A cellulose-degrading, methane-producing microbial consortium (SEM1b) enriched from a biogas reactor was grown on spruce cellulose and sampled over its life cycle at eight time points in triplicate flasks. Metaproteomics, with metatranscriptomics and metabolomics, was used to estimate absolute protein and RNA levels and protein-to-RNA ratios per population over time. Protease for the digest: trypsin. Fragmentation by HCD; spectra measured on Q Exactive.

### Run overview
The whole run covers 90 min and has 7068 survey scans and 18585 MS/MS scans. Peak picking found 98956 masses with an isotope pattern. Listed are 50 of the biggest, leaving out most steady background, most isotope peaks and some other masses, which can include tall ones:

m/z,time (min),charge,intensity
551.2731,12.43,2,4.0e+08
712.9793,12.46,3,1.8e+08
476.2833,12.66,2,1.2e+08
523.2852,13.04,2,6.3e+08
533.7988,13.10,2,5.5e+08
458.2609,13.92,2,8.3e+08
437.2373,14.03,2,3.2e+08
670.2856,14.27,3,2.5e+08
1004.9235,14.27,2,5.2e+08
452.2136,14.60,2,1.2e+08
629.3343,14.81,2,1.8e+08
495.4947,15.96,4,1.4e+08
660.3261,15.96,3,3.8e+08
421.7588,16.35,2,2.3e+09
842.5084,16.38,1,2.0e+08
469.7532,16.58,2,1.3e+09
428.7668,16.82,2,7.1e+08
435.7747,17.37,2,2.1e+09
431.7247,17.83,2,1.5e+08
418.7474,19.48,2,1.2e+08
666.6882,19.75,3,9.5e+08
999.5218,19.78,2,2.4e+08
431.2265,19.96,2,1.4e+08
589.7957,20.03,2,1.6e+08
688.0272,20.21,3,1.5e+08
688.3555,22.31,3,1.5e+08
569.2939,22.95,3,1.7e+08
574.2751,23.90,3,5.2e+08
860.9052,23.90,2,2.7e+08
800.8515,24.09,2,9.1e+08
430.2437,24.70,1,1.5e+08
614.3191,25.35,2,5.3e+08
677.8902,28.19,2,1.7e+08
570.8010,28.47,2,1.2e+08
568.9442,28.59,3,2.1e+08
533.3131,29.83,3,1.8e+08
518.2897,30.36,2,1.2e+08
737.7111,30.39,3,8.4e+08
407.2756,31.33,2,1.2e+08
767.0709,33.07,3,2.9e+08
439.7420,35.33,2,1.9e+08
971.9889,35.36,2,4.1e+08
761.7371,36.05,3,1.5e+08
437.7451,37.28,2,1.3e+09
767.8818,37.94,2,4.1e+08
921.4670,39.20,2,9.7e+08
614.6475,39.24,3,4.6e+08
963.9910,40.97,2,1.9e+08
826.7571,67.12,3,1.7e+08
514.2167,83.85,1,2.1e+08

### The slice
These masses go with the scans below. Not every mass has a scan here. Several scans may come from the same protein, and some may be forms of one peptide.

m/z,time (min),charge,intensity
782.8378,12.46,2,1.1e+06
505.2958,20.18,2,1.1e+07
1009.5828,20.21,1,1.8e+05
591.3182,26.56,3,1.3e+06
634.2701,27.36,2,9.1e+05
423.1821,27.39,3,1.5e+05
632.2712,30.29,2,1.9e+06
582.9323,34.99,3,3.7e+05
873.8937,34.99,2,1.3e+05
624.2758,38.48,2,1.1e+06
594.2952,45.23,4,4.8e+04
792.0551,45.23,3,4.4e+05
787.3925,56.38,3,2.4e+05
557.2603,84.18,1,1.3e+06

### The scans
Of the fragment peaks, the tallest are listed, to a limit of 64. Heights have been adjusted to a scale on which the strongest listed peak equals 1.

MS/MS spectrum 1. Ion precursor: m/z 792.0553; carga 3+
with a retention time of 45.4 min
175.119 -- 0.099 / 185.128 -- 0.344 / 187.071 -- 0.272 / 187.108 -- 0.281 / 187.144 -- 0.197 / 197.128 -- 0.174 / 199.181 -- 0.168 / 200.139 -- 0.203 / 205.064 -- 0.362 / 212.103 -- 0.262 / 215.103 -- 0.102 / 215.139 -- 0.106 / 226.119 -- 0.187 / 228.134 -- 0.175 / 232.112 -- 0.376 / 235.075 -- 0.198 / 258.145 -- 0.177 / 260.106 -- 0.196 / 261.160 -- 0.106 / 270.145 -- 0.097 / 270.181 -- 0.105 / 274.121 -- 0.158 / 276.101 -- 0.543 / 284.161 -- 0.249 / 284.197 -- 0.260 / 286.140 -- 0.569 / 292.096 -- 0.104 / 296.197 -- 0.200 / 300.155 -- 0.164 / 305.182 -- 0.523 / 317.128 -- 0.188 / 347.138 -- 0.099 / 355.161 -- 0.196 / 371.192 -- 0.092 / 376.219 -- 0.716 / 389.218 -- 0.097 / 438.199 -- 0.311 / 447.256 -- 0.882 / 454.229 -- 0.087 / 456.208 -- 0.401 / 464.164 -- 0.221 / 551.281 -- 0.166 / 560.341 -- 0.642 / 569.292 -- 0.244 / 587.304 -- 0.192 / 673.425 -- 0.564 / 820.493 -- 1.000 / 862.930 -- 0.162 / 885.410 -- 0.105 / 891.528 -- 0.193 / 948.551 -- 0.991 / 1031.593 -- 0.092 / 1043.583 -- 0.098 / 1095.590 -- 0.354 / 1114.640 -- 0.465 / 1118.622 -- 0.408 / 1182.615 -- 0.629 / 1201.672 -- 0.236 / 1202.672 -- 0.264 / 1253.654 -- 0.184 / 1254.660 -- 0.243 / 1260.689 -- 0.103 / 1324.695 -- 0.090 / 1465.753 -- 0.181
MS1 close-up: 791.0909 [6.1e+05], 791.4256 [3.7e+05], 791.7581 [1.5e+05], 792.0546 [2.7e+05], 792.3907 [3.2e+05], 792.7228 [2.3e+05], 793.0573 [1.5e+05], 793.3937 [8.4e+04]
Marked peaks: 305.182 -> y3; 376.219 -> y4; 447.256 -> y5; 560.341 -> y6; 673.425 -> y7; 820.493 -> y8; 891.528 -> y9; 948.551 -> y10; 1095.590 -> y11; 1182.615 -> y12; 1253.654 -> y13; 1324.695 -> y14; 187.071 -> b2; 286.140 -> b3; 587.304 -> b6; 1031.593 -> y11-CH4SO; 1118.622 -> y12-CH4SO; 1260.689 -> y14-CH4SO; 355.161 -> b4-H2O; 456.208 -> b5-H2O; 569.292 -> b6-H2O; 885.410 -> b9-H2O; 258.145 -> a3; 185.128 -> internal LA; 187.108 -> internal VS; 187.144 -> internal TI-CO; 197.128 -> internal TI-H2O; 205.064 -> internal GM[Oxidation]; 215.103 -> internal DV; 215.139 -> internal TI; 232.112 -> internal C[Carbamidomethyl]V-CO; 235.075 -> internal SM[Oxidation]; 260.106 -> internal C[Carbamidomethyl]V; 261.160 -> internal FL; 274.121 -> internal IC[Carbamidomethyl]; 276.101 -> internal GM[Oxidation]A; 292.096 -> internal SM[Oxidation]G; 317.128 -> internal C[Carbamidomethyl]VG; 347.138 -> internal GM[Oxidation]AA; 389.218 -> internal GAFL; 464.164 -> internal C[Carbamidomethyl]VGM[Oxidation]; 1254.660 -> y13 isotope
Interpretation: ADVSTIC[Carbamidomethyl]VGM[Oxidation]AASM[Oxidation]GAFLLAAGTK [0.99]
From: ATP-dependent Clp protease proteolytic subunit (clpP, L7VV32, Thermoclostridium stercorarium)

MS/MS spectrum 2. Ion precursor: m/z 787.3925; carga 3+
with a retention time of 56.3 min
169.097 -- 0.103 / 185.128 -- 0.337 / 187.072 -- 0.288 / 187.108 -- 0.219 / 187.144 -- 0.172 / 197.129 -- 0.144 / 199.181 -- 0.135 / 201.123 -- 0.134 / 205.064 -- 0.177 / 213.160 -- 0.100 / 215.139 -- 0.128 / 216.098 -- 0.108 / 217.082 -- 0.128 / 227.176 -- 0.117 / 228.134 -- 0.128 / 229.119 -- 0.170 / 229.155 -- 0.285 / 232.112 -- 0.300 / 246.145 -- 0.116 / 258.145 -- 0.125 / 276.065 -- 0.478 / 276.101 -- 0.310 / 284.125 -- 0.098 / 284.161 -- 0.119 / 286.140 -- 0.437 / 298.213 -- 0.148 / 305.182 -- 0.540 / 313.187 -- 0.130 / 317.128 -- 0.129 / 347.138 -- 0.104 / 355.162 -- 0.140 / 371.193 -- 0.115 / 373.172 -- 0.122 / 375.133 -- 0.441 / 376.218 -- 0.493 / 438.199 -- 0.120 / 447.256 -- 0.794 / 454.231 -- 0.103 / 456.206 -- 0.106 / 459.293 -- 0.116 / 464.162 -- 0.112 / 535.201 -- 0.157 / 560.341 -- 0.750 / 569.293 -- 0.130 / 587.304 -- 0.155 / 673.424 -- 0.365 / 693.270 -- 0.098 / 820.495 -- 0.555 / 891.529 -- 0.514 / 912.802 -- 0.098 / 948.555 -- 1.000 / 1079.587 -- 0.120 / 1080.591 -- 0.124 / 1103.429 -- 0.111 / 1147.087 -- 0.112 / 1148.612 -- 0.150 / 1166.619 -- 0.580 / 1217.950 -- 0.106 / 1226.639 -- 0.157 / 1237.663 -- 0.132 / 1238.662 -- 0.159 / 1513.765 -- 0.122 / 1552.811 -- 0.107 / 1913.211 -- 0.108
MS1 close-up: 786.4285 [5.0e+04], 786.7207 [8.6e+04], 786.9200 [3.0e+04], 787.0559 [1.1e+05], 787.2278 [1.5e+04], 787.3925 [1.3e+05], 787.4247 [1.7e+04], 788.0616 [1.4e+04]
Marked peaks: 305.182 -> y3; 376.218 -> y4; 447.256 -> y5; 560.341 -> y6; 673.424 -> y7; 820.495 -> y8; 891.529 -> y9; 948.555 -> y10; 1079.587 -> y11; 1166.619 -> y12; 1237.663 -> y13; 187.072 -> b2; 286.140 -> b3; 373.172 -> b4; 587.304 -> b6; 1148.612 -> y12-H2O; 355.162 -> b4-H2O; 456.206 -> b5-H2O; 569.293 -> b6-H2O; 258.145 -> a3; 169.097 -> internal VS-H2O; 185.128 -> internal LA; 187.108 -> internal VS; 187.144 -> internal TI-CO; 197.129 -> internal TI-H2O; 199.181 -> internal LL-CO; 205.064 -> internal GM[Oxidation]; 215.139 -> internal TI; 227.176 -> internal LL; 276.101 -> internal GM[Oxidation]A; 298.213 -> internal LLA; 313.187 -> internal LAAG; 317.128 -> internal C[Carbamidomethyl]VG; 347.138 -> internal GM[Oxidation]AA; 464.162 -> internal C[Carbamidomethyl]VGM[Oxidation]; 1080.591 -> y11 isotope; 1238.662 -> y13 isotope
Interpretation: ADVSTIC[Carbamidomethyl]VGM[Oxidation]AASMGAFLLAAGTK as its M+2 isotope [0.99]
From: ATP-dependent Clp protease proteolytic subunit (clpP, L7VV32, Thermoclostridium stercorarium)

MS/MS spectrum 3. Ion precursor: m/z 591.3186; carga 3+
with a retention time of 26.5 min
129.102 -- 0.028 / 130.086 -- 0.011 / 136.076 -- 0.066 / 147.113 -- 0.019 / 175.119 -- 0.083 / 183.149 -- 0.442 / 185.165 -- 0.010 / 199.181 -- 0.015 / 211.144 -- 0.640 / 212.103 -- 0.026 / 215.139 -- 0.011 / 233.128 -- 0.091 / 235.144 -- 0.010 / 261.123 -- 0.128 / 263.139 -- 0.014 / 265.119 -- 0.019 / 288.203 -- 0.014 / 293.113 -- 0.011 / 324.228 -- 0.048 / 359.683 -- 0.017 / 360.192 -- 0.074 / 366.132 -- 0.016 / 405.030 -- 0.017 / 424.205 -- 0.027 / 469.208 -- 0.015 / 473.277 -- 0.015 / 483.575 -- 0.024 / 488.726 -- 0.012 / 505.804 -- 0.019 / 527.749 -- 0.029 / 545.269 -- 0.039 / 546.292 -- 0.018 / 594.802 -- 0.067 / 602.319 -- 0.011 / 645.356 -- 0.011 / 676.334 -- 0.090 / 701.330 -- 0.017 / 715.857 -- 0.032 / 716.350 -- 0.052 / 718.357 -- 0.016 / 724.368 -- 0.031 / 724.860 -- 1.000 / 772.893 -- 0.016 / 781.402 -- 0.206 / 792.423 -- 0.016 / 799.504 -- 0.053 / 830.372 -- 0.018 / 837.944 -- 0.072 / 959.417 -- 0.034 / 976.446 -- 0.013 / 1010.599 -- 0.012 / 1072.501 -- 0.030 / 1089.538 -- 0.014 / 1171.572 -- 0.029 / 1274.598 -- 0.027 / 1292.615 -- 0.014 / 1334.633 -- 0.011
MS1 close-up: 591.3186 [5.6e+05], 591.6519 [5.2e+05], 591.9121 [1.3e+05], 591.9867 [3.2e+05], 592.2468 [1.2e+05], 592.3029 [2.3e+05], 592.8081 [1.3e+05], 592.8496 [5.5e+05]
Marked peaks: 175.119 -> y1; 718.357 -> y6; 359.683 -> y6²⁺; 424.205 -> y7²⁺; 976.446 -> y8; 488.726 -> y8²⁺; 1089.538 -> y9; 545.269 -> y9²⁺; 594.802 -> y10²⁺; 676.334 -> y11²⁺; 724.860 -> y12²⁺; 483.575 -> y12³⁺; 781.402 -> y13²⁺; 837.944 -> y14²⁺; 211.144 -> b2; 324.228 -> b3; 701.330 -> y6-NH3; 830.372 -> y7-NH3; 959.417 -> y8-NH3; 1072.501 -> y9-NH3; 1171.572 -> y10-NH3; 1334.633 -> y11-NH3; 715.857 -> y12-H2O²⁺; 716.350 -> y12-NH3²⁺; 772.893 -> y13-NH3²⁺; 183.149 -> a2; 233.128 -> internal PY-CO; 235.144 -> internal YV-CO; 261.123 -> internal PY; 263.139 -> internal YV; 360.192 -> internal PYV; 473.277 -> internal IPYV; 602.319 -> internal PYVIE; 136.076 -> Y immonium
Interpretation: PLIPYVIEQ[Deamidated]SNRGER [0.99]
From: ATP-dependent Clp protease proteolytic subunit (clpP, L7VV32, Thermoclostridium stercorarium)

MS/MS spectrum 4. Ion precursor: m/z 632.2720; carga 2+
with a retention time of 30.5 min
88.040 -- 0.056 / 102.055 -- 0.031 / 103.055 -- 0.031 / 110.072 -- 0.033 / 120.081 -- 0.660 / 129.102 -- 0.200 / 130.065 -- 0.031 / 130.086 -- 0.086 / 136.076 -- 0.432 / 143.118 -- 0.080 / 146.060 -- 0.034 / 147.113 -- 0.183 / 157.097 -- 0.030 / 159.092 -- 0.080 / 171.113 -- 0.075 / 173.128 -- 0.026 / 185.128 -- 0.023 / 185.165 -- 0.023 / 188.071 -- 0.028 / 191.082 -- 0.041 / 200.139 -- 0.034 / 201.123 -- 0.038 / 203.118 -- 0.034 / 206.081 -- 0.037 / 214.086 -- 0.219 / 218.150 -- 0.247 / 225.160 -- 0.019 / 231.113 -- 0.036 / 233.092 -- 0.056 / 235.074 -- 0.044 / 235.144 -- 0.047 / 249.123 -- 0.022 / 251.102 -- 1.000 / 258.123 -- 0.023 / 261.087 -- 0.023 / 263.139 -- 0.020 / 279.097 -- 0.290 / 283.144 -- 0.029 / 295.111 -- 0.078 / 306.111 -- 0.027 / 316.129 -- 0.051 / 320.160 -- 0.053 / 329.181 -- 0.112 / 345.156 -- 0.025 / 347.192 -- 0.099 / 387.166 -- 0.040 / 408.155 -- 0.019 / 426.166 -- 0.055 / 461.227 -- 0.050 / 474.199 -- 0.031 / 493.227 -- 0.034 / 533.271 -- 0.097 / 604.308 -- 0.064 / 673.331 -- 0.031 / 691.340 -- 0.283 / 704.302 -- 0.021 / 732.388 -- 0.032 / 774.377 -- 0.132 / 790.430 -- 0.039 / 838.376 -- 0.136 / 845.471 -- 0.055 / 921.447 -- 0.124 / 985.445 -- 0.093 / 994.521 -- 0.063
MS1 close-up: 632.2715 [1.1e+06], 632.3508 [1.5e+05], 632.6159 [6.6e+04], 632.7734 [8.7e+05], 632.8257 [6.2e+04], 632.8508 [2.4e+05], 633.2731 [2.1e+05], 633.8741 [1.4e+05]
Marked peaks: 147.113 -> y1; 218.150 -> y2; 347.192 -> y3; 533.271 -> y4; 604.308 -> y5; 691.340 -> y6; 838.376 -> y7; 985.445 -> y8; 493.227 -> y8²⁺; 279.097 -> b2; 426.166 -> b3; 129.102 -> y1-H2O; 130.086 -> y1-NH3; 200.139 -> y2-H2O; 201.123 -> y2-NH3; 329.181 -> y3-H2O; 673.331 -> y6-H2O; 774.377 -> y7-CH4SO; 921.447 -> y8-CH4SO; 461.227 -> y8-CH4SO²⁺; 261.087 -> b2-H2O; 408.155 -> b3-H2O; 88.040 -> a1; 251.102 -> a2; 235.074 -> internal M[Oxidation]S; 258.123 -> internal AW; 295.111 -> internal FM[Oxidation]; 306.111 -> internal M[Oxidation]SA; 316.129 -> internal WE; 345.156 -> internal SAW; 387.166 -> internal AWE; 474.199 -> internal SAWE; 102.055 -> E immonium; 120.081 -> F immonium; 136.076 -> Y immonium; 159.092 -> W immonium
Interpretation: DYFM[Oxidation]SAWEAK [0.99]
From: ATP-dependent Clp protease proteolytic subunit (clpP, L7VV32, Thermoclostridium stercorarium)

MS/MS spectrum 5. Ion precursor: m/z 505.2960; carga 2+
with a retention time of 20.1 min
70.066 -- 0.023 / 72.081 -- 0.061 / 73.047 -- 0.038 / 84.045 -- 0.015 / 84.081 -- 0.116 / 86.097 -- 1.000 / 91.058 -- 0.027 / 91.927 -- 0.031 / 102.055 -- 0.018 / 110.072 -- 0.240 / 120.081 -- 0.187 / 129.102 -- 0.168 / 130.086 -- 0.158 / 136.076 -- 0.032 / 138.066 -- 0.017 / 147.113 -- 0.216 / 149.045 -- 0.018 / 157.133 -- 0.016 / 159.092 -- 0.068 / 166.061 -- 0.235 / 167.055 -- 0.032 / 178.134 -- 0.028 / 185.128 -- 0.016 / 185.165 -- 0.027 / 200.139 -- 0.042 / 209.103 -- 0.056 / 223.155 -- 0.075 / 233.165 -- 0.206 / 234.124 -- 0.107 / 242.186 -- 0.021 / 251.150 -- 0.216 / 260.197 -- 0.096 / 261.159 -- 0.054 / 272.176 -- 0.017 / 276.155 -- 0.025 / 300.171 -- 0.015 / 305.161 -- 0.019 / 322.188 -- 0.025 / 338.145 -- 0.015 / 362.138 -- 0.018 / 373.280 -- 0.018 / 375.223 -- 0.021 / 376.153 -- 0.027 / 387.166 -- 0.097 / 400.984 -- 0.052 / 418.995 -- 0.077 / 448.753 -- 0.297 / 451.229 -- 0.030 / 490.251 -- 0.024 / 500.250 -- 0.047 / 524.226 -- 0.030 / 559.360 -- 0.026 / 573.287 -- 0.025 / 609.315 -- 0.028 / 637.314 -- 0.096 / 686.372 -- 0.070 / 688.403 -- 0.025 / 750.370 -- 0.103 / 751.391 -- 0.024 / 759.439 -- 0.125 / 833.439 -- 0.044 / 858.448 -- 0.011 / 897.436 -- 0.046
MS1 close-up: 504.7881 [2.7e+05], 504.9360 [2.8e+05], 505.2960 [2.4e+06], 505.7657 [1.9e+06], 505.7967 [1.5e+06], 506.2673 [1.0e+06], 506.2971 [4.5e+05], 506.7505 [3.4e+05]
Marked peaks: 147.113 -> y1; 260.197 -> y2; 373.280 -> y3; 559.360 -> y4; 688.403 -> y5; 759.439 -> y6; 448.753 -> y7²⁺; 251.150 -> b2; 322.188 -> b3; 451.229 -> b4; 637.314 -> b5; 129.102 -> y1-H2O; 130.086 -> y1-NH3; 242.186 -> y2-H2O; 223.155 -> a2; 609.315 -> a5; 209.103 -> internal HA; 272.176 -> internal WI-CO; 300.171 -> internal WI; 338.145 -> internal HAE; 387.166 -> internal AEW; 500.250 -> internal AEWI; 524.226 -> internal HAEW; 84.045 -> E-H2O immonium; 84.081 -> K-NH3 immonium; 86.097 -> L/I immonium; 102.055 -> E immonium; 110.072 -> H immonium; 159.092 -> W immonium
Interpretation: IHAEWILK [0.99]
From: ATP-dependent Clp protease proteolytic subunit (clpP, L7VV32, Thermoclostridium stercorarium)
Looks chimeric with: IFIM[Oxidation]DVEK (2+, m/z 505.77): 261.159 -> b2; 276.155 -> y2; 375.223 -> y3; 490.251 -> y4; 750.370 -> y6; 897.436 -> y7

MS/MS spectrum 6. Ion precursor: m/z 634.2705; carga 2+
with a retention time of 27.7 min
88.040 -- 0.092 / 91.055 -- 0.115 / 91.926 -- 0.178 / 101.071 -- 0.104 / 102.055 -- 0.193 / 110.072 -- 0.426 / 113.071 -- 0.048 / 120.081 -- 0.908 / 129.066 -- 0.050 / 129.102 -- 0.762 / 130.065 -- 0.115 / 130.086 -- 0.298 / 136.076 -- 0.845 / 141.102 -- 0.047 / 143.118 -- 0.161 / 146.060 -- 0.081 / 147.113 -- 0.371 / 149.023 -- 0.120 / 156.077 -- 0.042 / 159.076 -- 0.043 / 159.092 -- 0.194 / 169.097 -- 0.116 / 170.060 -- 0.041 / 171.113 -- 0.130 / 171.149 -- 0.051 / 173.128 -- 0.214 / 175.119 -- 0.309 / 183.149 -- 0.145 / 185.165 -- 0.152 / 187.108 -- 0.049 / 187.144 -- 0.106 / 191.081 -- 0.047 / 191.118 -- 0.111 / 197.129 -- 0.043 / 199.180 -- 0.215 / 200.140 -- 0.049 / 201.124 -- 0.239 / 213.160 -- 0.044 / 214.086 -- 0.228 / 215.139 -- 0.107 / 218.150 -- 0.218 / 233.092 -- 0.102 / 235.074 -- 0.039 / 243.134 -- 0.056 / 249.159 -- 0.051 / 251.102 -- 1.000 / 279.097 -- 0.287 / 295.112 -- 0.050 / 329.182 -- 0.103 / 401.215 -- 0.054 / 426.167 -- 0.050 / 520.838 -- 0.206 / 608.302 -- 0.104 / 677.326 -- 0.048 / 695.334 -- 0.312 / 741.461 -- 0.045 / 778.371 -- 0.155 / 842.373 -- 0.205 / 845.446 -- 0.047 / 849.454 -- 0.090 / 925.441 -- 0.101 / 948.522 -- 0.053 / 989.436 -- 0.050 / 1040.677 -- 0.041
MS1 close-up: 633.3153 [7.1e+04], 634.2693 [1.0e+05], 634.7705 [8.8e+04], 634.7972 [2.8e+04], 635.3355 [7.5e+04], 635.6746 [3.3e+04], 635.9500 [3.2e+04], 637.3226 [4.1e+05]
Relative to scan 4, this peptide measures about 4.00 Da heavier. Shared peaks include that scan's b2, b3, y1 and y2. Moved by the same mass: that scan's y5 to 608.302, y6 to 695.334, y7 to 842.373, y8 to 989.436.
Marked peaks: 147.113 -> y1; 218.150 -> y2; 608.302 -> y5; 695.334 -> y6; 842.373 -> y7; 989.436 -> y8; 279.097 -> b2; 426.167 -> b3; 129.102 -> y1-H2O; 130.086 -> y1-NH3; 200.140 -> y2-H2O; 201.124 -> y2-NH3; 329.182 -> y3-H2O; 677.326 -> y6-H2O; 778.371 -> y7-CH4SO; 925.441 -> y8-CH4SO; 88.040 -> a1; 251.102 -> a2; 159.076 -> internal SA; 235.074 -> internal M[Oxidation]S; 295.112 -> internal FM[Oxidation]; 102.055 -> E immonium; 120.081 -> F immonium; 136.076 -> Y immonium; 159.092 -> W immonium
Interpretation: DYFM[Oxidation]SAW[Trp->Kynurenin]EAK [0.85]; or anything else [0.15]
From: ATP-dependent Clp protease proteolytic subunit (clpP, L7VV32, Thermoclostridium stercorarium)

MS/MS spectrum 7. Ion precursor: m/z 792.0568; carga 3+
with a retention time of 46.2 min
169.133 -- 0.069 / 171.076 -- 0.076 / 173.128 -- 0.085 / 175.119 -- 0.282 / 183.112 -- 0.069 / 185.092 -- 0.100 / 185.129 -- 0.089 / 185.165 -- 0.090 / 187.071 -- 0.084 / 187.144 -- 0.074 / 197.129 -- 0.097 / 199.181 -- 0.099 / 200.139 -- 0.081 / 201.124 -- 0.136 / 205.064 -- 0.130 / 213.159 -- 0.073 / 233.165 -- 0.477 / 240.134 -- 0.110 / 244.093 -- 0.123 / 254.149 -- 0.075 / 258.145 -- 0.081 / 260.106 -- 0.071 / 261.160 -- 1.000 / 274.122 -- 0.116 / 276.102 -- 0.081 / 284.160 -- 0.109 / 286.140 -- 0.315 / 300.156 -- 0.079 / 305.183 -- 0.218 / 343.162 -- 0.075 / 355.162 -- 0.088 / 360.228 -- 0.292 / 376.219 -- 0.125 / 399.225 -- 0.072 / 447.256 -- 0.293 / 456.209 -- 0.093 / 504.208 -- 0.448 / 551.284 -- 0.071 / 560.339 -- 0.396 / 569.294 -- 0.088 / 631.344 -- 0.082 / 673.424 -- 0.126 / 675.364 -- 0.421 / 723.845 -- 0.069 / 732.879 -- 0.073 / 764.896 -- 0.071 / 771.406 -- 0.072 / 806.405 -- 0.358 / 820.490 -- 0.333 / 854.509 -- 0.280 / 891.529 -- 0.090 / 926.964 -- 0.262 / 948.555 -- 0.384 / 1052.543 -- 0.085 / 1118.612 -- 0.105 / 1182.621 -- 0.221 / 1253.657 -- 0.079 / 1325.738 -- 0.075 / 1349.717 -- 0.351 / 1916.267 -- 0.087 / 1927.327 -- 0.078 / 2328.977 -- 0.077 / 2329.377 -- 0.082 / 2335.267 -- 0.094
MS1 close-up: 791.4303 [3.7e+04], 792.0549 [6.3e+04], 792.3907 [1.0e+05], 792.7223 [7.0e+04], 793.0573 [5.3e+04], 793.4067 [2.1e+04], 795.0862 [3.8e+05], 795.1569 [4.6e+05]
The same precursor as scan 1. Shared peaks include that scan's y5, y6, y7, y8, y9, y10, y12 and y13.
Marked peaks: 305.183 -> y3; 376.219 -> y4; 447.256 -> y5; 560.339 -> y6; 673.424 -> y7; 820.490 -> y8; 891.529 -> y9; 948.555 -> y10; 1182.621 -> y12; 1253.657 -> y13; 187.071 -> b2; 286.140 -> b3; 355.162 -> b4-H2O; 456.209 -> b5-H2O; 569.294 -> b6-H2O; 258.145 -> a3; 276.102 -> internal GM[Oxidation]A
Interpretation: ADVSTIC[Carbamidomethyl]VGM[Oxidation]AASM[Oxidation]GAFLLAAGTK [0.99]
From: ATP-dependent Clp protease proteolytic subunit (clpP, L7VV32, Thermoclostridium stercorarium)

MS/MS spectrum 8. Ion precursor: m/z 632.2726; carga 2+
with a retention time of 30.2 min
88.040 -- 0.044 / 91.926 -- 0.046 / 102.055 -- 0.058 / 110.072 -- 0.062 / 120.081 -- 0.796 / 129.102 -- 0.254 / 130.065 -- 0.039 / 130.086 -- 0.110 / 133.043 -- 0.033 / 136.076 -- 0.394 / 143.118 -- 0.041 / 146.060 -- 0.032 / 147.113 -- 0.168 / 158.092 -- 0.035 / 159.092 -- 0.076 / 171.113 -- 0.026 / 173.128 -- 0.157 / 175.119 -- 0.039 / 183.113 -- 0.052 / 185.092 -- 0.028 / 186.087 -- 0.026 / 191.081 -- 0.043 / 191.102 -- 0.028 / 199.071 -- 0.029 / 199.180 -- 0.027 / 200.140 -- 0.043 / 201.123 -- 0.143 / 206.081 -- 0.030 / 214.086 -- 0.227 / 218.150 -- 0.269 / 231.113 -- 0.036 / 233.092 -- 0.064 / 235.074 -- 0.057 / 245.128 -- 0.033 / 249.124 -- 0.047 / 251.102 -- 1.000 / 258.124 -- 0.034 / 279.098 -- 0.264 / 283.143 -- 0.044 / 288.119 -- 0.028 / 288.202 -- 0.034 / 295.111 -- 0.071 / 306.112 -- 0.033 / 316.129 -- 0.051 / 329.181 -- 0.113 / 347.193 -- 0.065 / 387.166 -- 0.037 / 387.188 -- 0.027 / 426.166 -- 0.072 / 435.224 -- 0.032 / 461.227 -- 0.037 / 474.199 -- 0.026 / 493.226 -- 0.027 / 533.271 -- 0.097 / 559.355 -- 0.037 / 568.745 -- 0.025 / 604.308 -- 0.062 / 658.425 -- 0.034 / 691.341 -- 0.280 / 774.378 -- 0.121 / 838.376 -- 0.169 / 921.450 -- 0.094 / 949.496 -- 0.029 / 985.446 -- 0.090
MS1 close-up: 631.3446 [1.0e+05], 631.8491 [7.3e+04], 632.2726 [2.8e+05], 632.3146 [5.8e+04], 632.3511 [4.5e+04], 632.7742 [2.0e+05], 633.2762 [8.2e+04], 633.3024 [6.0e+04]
The same precursor as scan 4 and at about the same time. The peaks in common include scan 4's y2, y3, y4, y5, y6, y7, y8 and y8²⁺.
Marked peaks: 147.113 -> y1; 218.150 -> y2; 347.193 -> y3; 533.271 -> y4; 604.308 -> y5; 691.341 -> y6; 838.376 -> y7; 985.446 -> y8; 493.226 -> y8²⁺; 279.098 -> b2; 426.166 -> b3; 129.102 -> y1-H2O; 130.086 -> y1-NH3; 200.140 -> y2-H2O; 201.123 -> y2-NH3; 329.181 -> y3-H2O; 774.378 -> y7-CH4SO; 921.450 -> y8-CH4SO; 461.227 -> y8-CH4SO²⁺; 88.040 -> a1; 251.102 -> a2; 235.074 -> internal M[Oxidation]S; 258.124 -> internal AW; 295.111 -> internal FM[Oxidation]; 306.112 -> internal M[Oxidation]SA; 316.129 -> internal WE; 387.166 -> internal AWE; 474.199 -> internal SAWE; 102.055 -> E immonium; 120.081 -> F immonium; 136.076 -> Y immonium; 159.092 -> W immonium
Interpretation: DYFM[Oxidation]SAWEAK [0.99]
From: ATP-dependent Clp protease proteolytic subunit (clpP, L7VV32, Thermoclostridium stercorarium)

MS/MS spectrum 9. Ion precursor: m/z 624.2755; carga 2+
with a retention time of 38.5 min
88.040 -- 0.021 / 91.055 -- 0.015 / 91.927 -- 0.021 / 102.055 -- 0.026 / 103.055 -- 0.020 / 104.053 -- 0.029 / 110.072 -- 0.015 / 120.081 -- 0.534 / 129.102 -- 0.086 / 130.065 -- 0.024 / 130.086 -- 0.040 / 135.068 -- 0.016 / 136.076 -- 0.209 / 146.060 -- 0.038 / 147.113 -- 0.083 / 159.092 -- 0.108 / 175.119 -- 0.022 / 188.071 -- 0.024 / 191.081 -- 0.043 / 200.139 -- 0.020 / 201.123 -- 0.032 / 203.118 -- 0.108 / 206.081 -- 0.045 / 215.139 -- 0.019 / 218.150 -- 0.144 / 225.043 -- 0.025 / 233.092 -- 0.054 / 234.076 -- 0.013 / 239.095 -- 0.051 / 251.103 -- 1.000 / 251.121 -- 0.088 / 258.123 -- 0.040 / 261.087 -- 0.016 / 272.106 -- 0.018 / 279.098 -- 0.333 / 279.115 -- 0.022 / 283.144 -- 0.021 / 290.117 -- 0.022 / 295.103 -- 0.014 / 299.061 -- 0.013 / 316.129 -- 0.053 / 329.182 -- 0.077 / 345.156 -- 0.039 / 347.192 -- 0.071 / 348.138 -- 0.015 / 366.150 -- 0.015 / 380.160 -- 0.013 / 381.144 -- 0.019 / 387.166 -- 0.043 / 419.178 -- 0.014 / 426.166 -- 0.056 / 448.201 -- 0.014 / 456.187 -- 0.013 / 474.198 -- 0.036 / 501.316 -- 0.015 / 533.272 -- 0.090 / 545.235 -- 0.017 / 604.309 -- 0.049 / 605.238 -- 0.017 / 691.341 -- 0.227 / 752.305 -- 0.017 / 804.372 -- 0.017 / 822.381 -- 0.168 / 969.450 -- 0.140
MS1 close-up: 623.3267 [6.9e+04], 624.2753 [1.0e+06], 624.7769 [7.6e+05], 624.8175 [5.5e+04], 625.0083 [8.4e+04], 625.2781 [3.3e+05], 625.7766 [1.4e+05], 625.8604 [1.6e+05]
Compared with scan 4, this peptide measures about 15.99 Da lighter. The peaks in common include that scan's b2, b3, y1, y2, y3, y4, y5 and y6. Moved by the same mass: that scan's y7 to 822.381, y8 to 969.450.
Marked peaks: 147.113 -> y1; 218.150 -> y2; 347.192 -> y3; 533.272 -> y4; 604.309 -> y5; 691.341 -> y6; 822.381 -> y7; 969.450 -> y8; 279.098 -> b2; 426.166 -> b3; 129.102 -> y1-H2O; 130.086 -> y1-NH3; 200.139 -> y2-H2O; 201.123 -> y2-NH3; 329.182 -> y3-H2O; 804.372 -> y7-H2O; 261.087 -> b2-H2O; 88.040 -> a1; 251.103 -> a2; 251.121 -> internal FM-CO; 258.123 -> internal AW; 272.106 -> internal MSA-H2O; 279.115 -> internal FM; 290.117 -> internal MSA; 316.129 -> internal WE; 345.156 -> internal SAW; 348.138 -> internal FMS-H2O; 366.150 -> internal FMS; 387.166 -> internal AWE; 474.198 -> internal SAWE; 102.055 -> E immonium; 104.053 -> M immonium; 120.081 -> F immonium; 136.076 -> Y immonium; 159.092 -> W immonium
Interpretation: DYFMSAWEAK [0.99]
From: ATP-dependent Clp protease proteolytic subunit (clpP, L7VV32, Thermoclostridium stercorarium)

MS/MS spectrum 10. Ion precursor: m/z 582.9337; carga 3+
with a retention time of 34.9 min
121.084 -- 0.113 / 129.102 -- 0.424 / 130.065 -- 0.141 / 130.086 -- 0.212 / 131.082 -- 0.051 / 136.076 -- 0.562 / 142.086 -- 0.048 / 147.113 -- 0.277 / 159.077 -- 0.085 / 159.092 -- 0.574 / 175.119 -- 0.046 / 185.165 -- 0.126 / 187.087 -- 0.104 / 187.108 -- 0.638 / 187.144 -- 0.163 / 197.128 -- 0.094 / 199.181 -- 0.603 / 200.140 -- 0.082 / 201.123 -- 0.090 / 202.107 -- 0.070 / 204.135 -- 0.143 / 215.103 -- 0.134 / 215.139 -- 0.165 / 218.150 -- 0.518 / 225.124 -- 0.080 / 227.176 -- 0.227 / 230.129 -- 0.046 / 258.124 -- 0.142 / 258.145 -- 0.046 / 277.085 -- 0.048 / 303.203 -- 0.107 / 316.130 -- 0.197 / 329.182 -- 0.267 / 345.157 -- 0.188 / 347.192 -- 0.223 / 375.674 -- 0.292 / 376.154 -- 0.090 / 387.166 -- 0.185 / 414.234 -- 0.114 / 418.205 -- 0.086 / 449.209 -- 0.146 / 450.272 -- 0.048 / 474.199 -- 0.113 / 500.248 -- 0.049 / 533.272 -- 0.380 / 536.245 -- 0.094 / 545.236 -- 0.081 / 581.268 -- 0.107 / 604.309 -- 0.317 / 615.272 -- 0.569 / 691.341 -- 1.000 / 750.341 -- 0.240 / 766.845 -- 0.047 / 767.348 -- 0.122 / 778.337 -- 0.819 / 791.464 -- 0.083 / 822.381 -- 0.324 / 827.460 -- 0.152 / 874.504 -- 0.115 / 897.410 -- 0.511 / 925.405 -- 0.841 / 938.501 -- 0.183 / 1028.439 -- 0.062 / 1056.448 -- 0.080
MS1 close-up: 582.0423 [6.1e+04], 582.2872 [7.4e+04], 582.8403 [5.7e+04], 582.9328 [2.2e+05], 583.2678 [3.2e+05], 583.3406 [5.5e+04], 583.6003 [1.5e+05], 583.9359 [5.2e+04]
Compared with scan 9, the neutral mass is about 499.24 Da heavier. Shared peaks include that scan's y1, y2, y3, y4, y5, y6 and y7. Shifted by that mass: scan 9's b2 to 778.337 (b6 here), b3 to 925.405 (b7 here).
Marked peaks: 147.113 -> y1; 218.150 -> y2; 347.192 -> y3; 533.272 -> y4; 604.309 -> y5; 691.341 -> y6; 822.381 -> y7; 766.845 -> y12²⁺; 215.103 -> b2; 500.248 -> b4; 615.272 -> b5; 778.337 -> b6; 925.405 -> b7; 1056.448 -> b8; 129.102 -> y1-H2O; 130.086 -> y1-NH3; 200.140 -> y2-H2O; 201.123 -> y2-NH3; 329.182 -> y3-H2O; 187.108 -> a2; 750.341 -> a6; 897.410 -> a7; 131.082 -> internal SA-CO; 159.077 -> internal SA; 230.129 -> internal AW-CO; 258.124 -> internal AW; 316.130 -> internal WE; 345.157 -> internal SAW; 387.166 -> internal AWE; 474.199 -> internal SAWE; 136.076 -> Y immonium; 159.092 -> W immonium
Interpretation: DVERDYFMSAWEAK [0.99]
From: ATP-dependent Clp protease proteolytic subunit (clpP, L7VV32, Thermoclostridium stercorarium)

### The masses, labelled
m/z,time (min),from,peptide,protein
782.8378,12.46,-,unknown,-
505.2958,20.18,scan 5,IHAEWILK,clpP
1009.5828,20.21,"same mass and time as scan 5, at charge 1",IHAEWILK,clpP
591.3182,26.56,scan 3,PLIPYVIEQ[Deamidated]SNRGER,clpP
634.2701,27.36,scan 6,DYFM[Oxidation]SAW[Trp->Kynurenin]EAK,clpP
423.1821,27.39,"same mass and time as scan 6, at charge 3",DYFM[Oxidation]SAW[Trp->Kynurenin]EAK,clpP
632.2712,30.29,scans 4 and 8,DYFM[Oxidation]SAWEAK,clpP
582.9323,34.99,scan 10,DVERDYFMSAWEAK,clpP
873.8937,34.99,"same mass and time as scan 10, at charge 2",DVERDYFMSAWEAK,clpP
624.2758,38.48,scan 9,DYFMSAWEAK,clpP
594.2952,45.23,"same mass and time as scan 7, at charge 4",ADVSTIC[Carbamidomethyl]VGM[Oxidation]AASM[Oxidation]GAFLLAAGTK,clpP
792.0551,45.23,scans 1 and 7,ADVSTIC[Carbamidomethyl]VGM[Oxidation]AASM[Oxidation]GAFLLAAGTK,clpP
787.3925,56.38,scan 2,ADVSTIC[Carbamidomethyl]VGM[Oxidation]AASMGAFLLAAGTK as its M+2 isotope,clpP
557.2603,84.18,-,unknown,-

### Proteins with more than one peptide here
- Scans 1, 2, 3, 4, 5, 6, 7, 8, 9 and 10: 5 peptides of ATP-dependent Clp protease proteolytic subunit (clpP, L7VV32, Thermoclostridium stercorarium). These scans cover residues 2-16, 86-109, 138-145 and 168-181 of its 193 residues.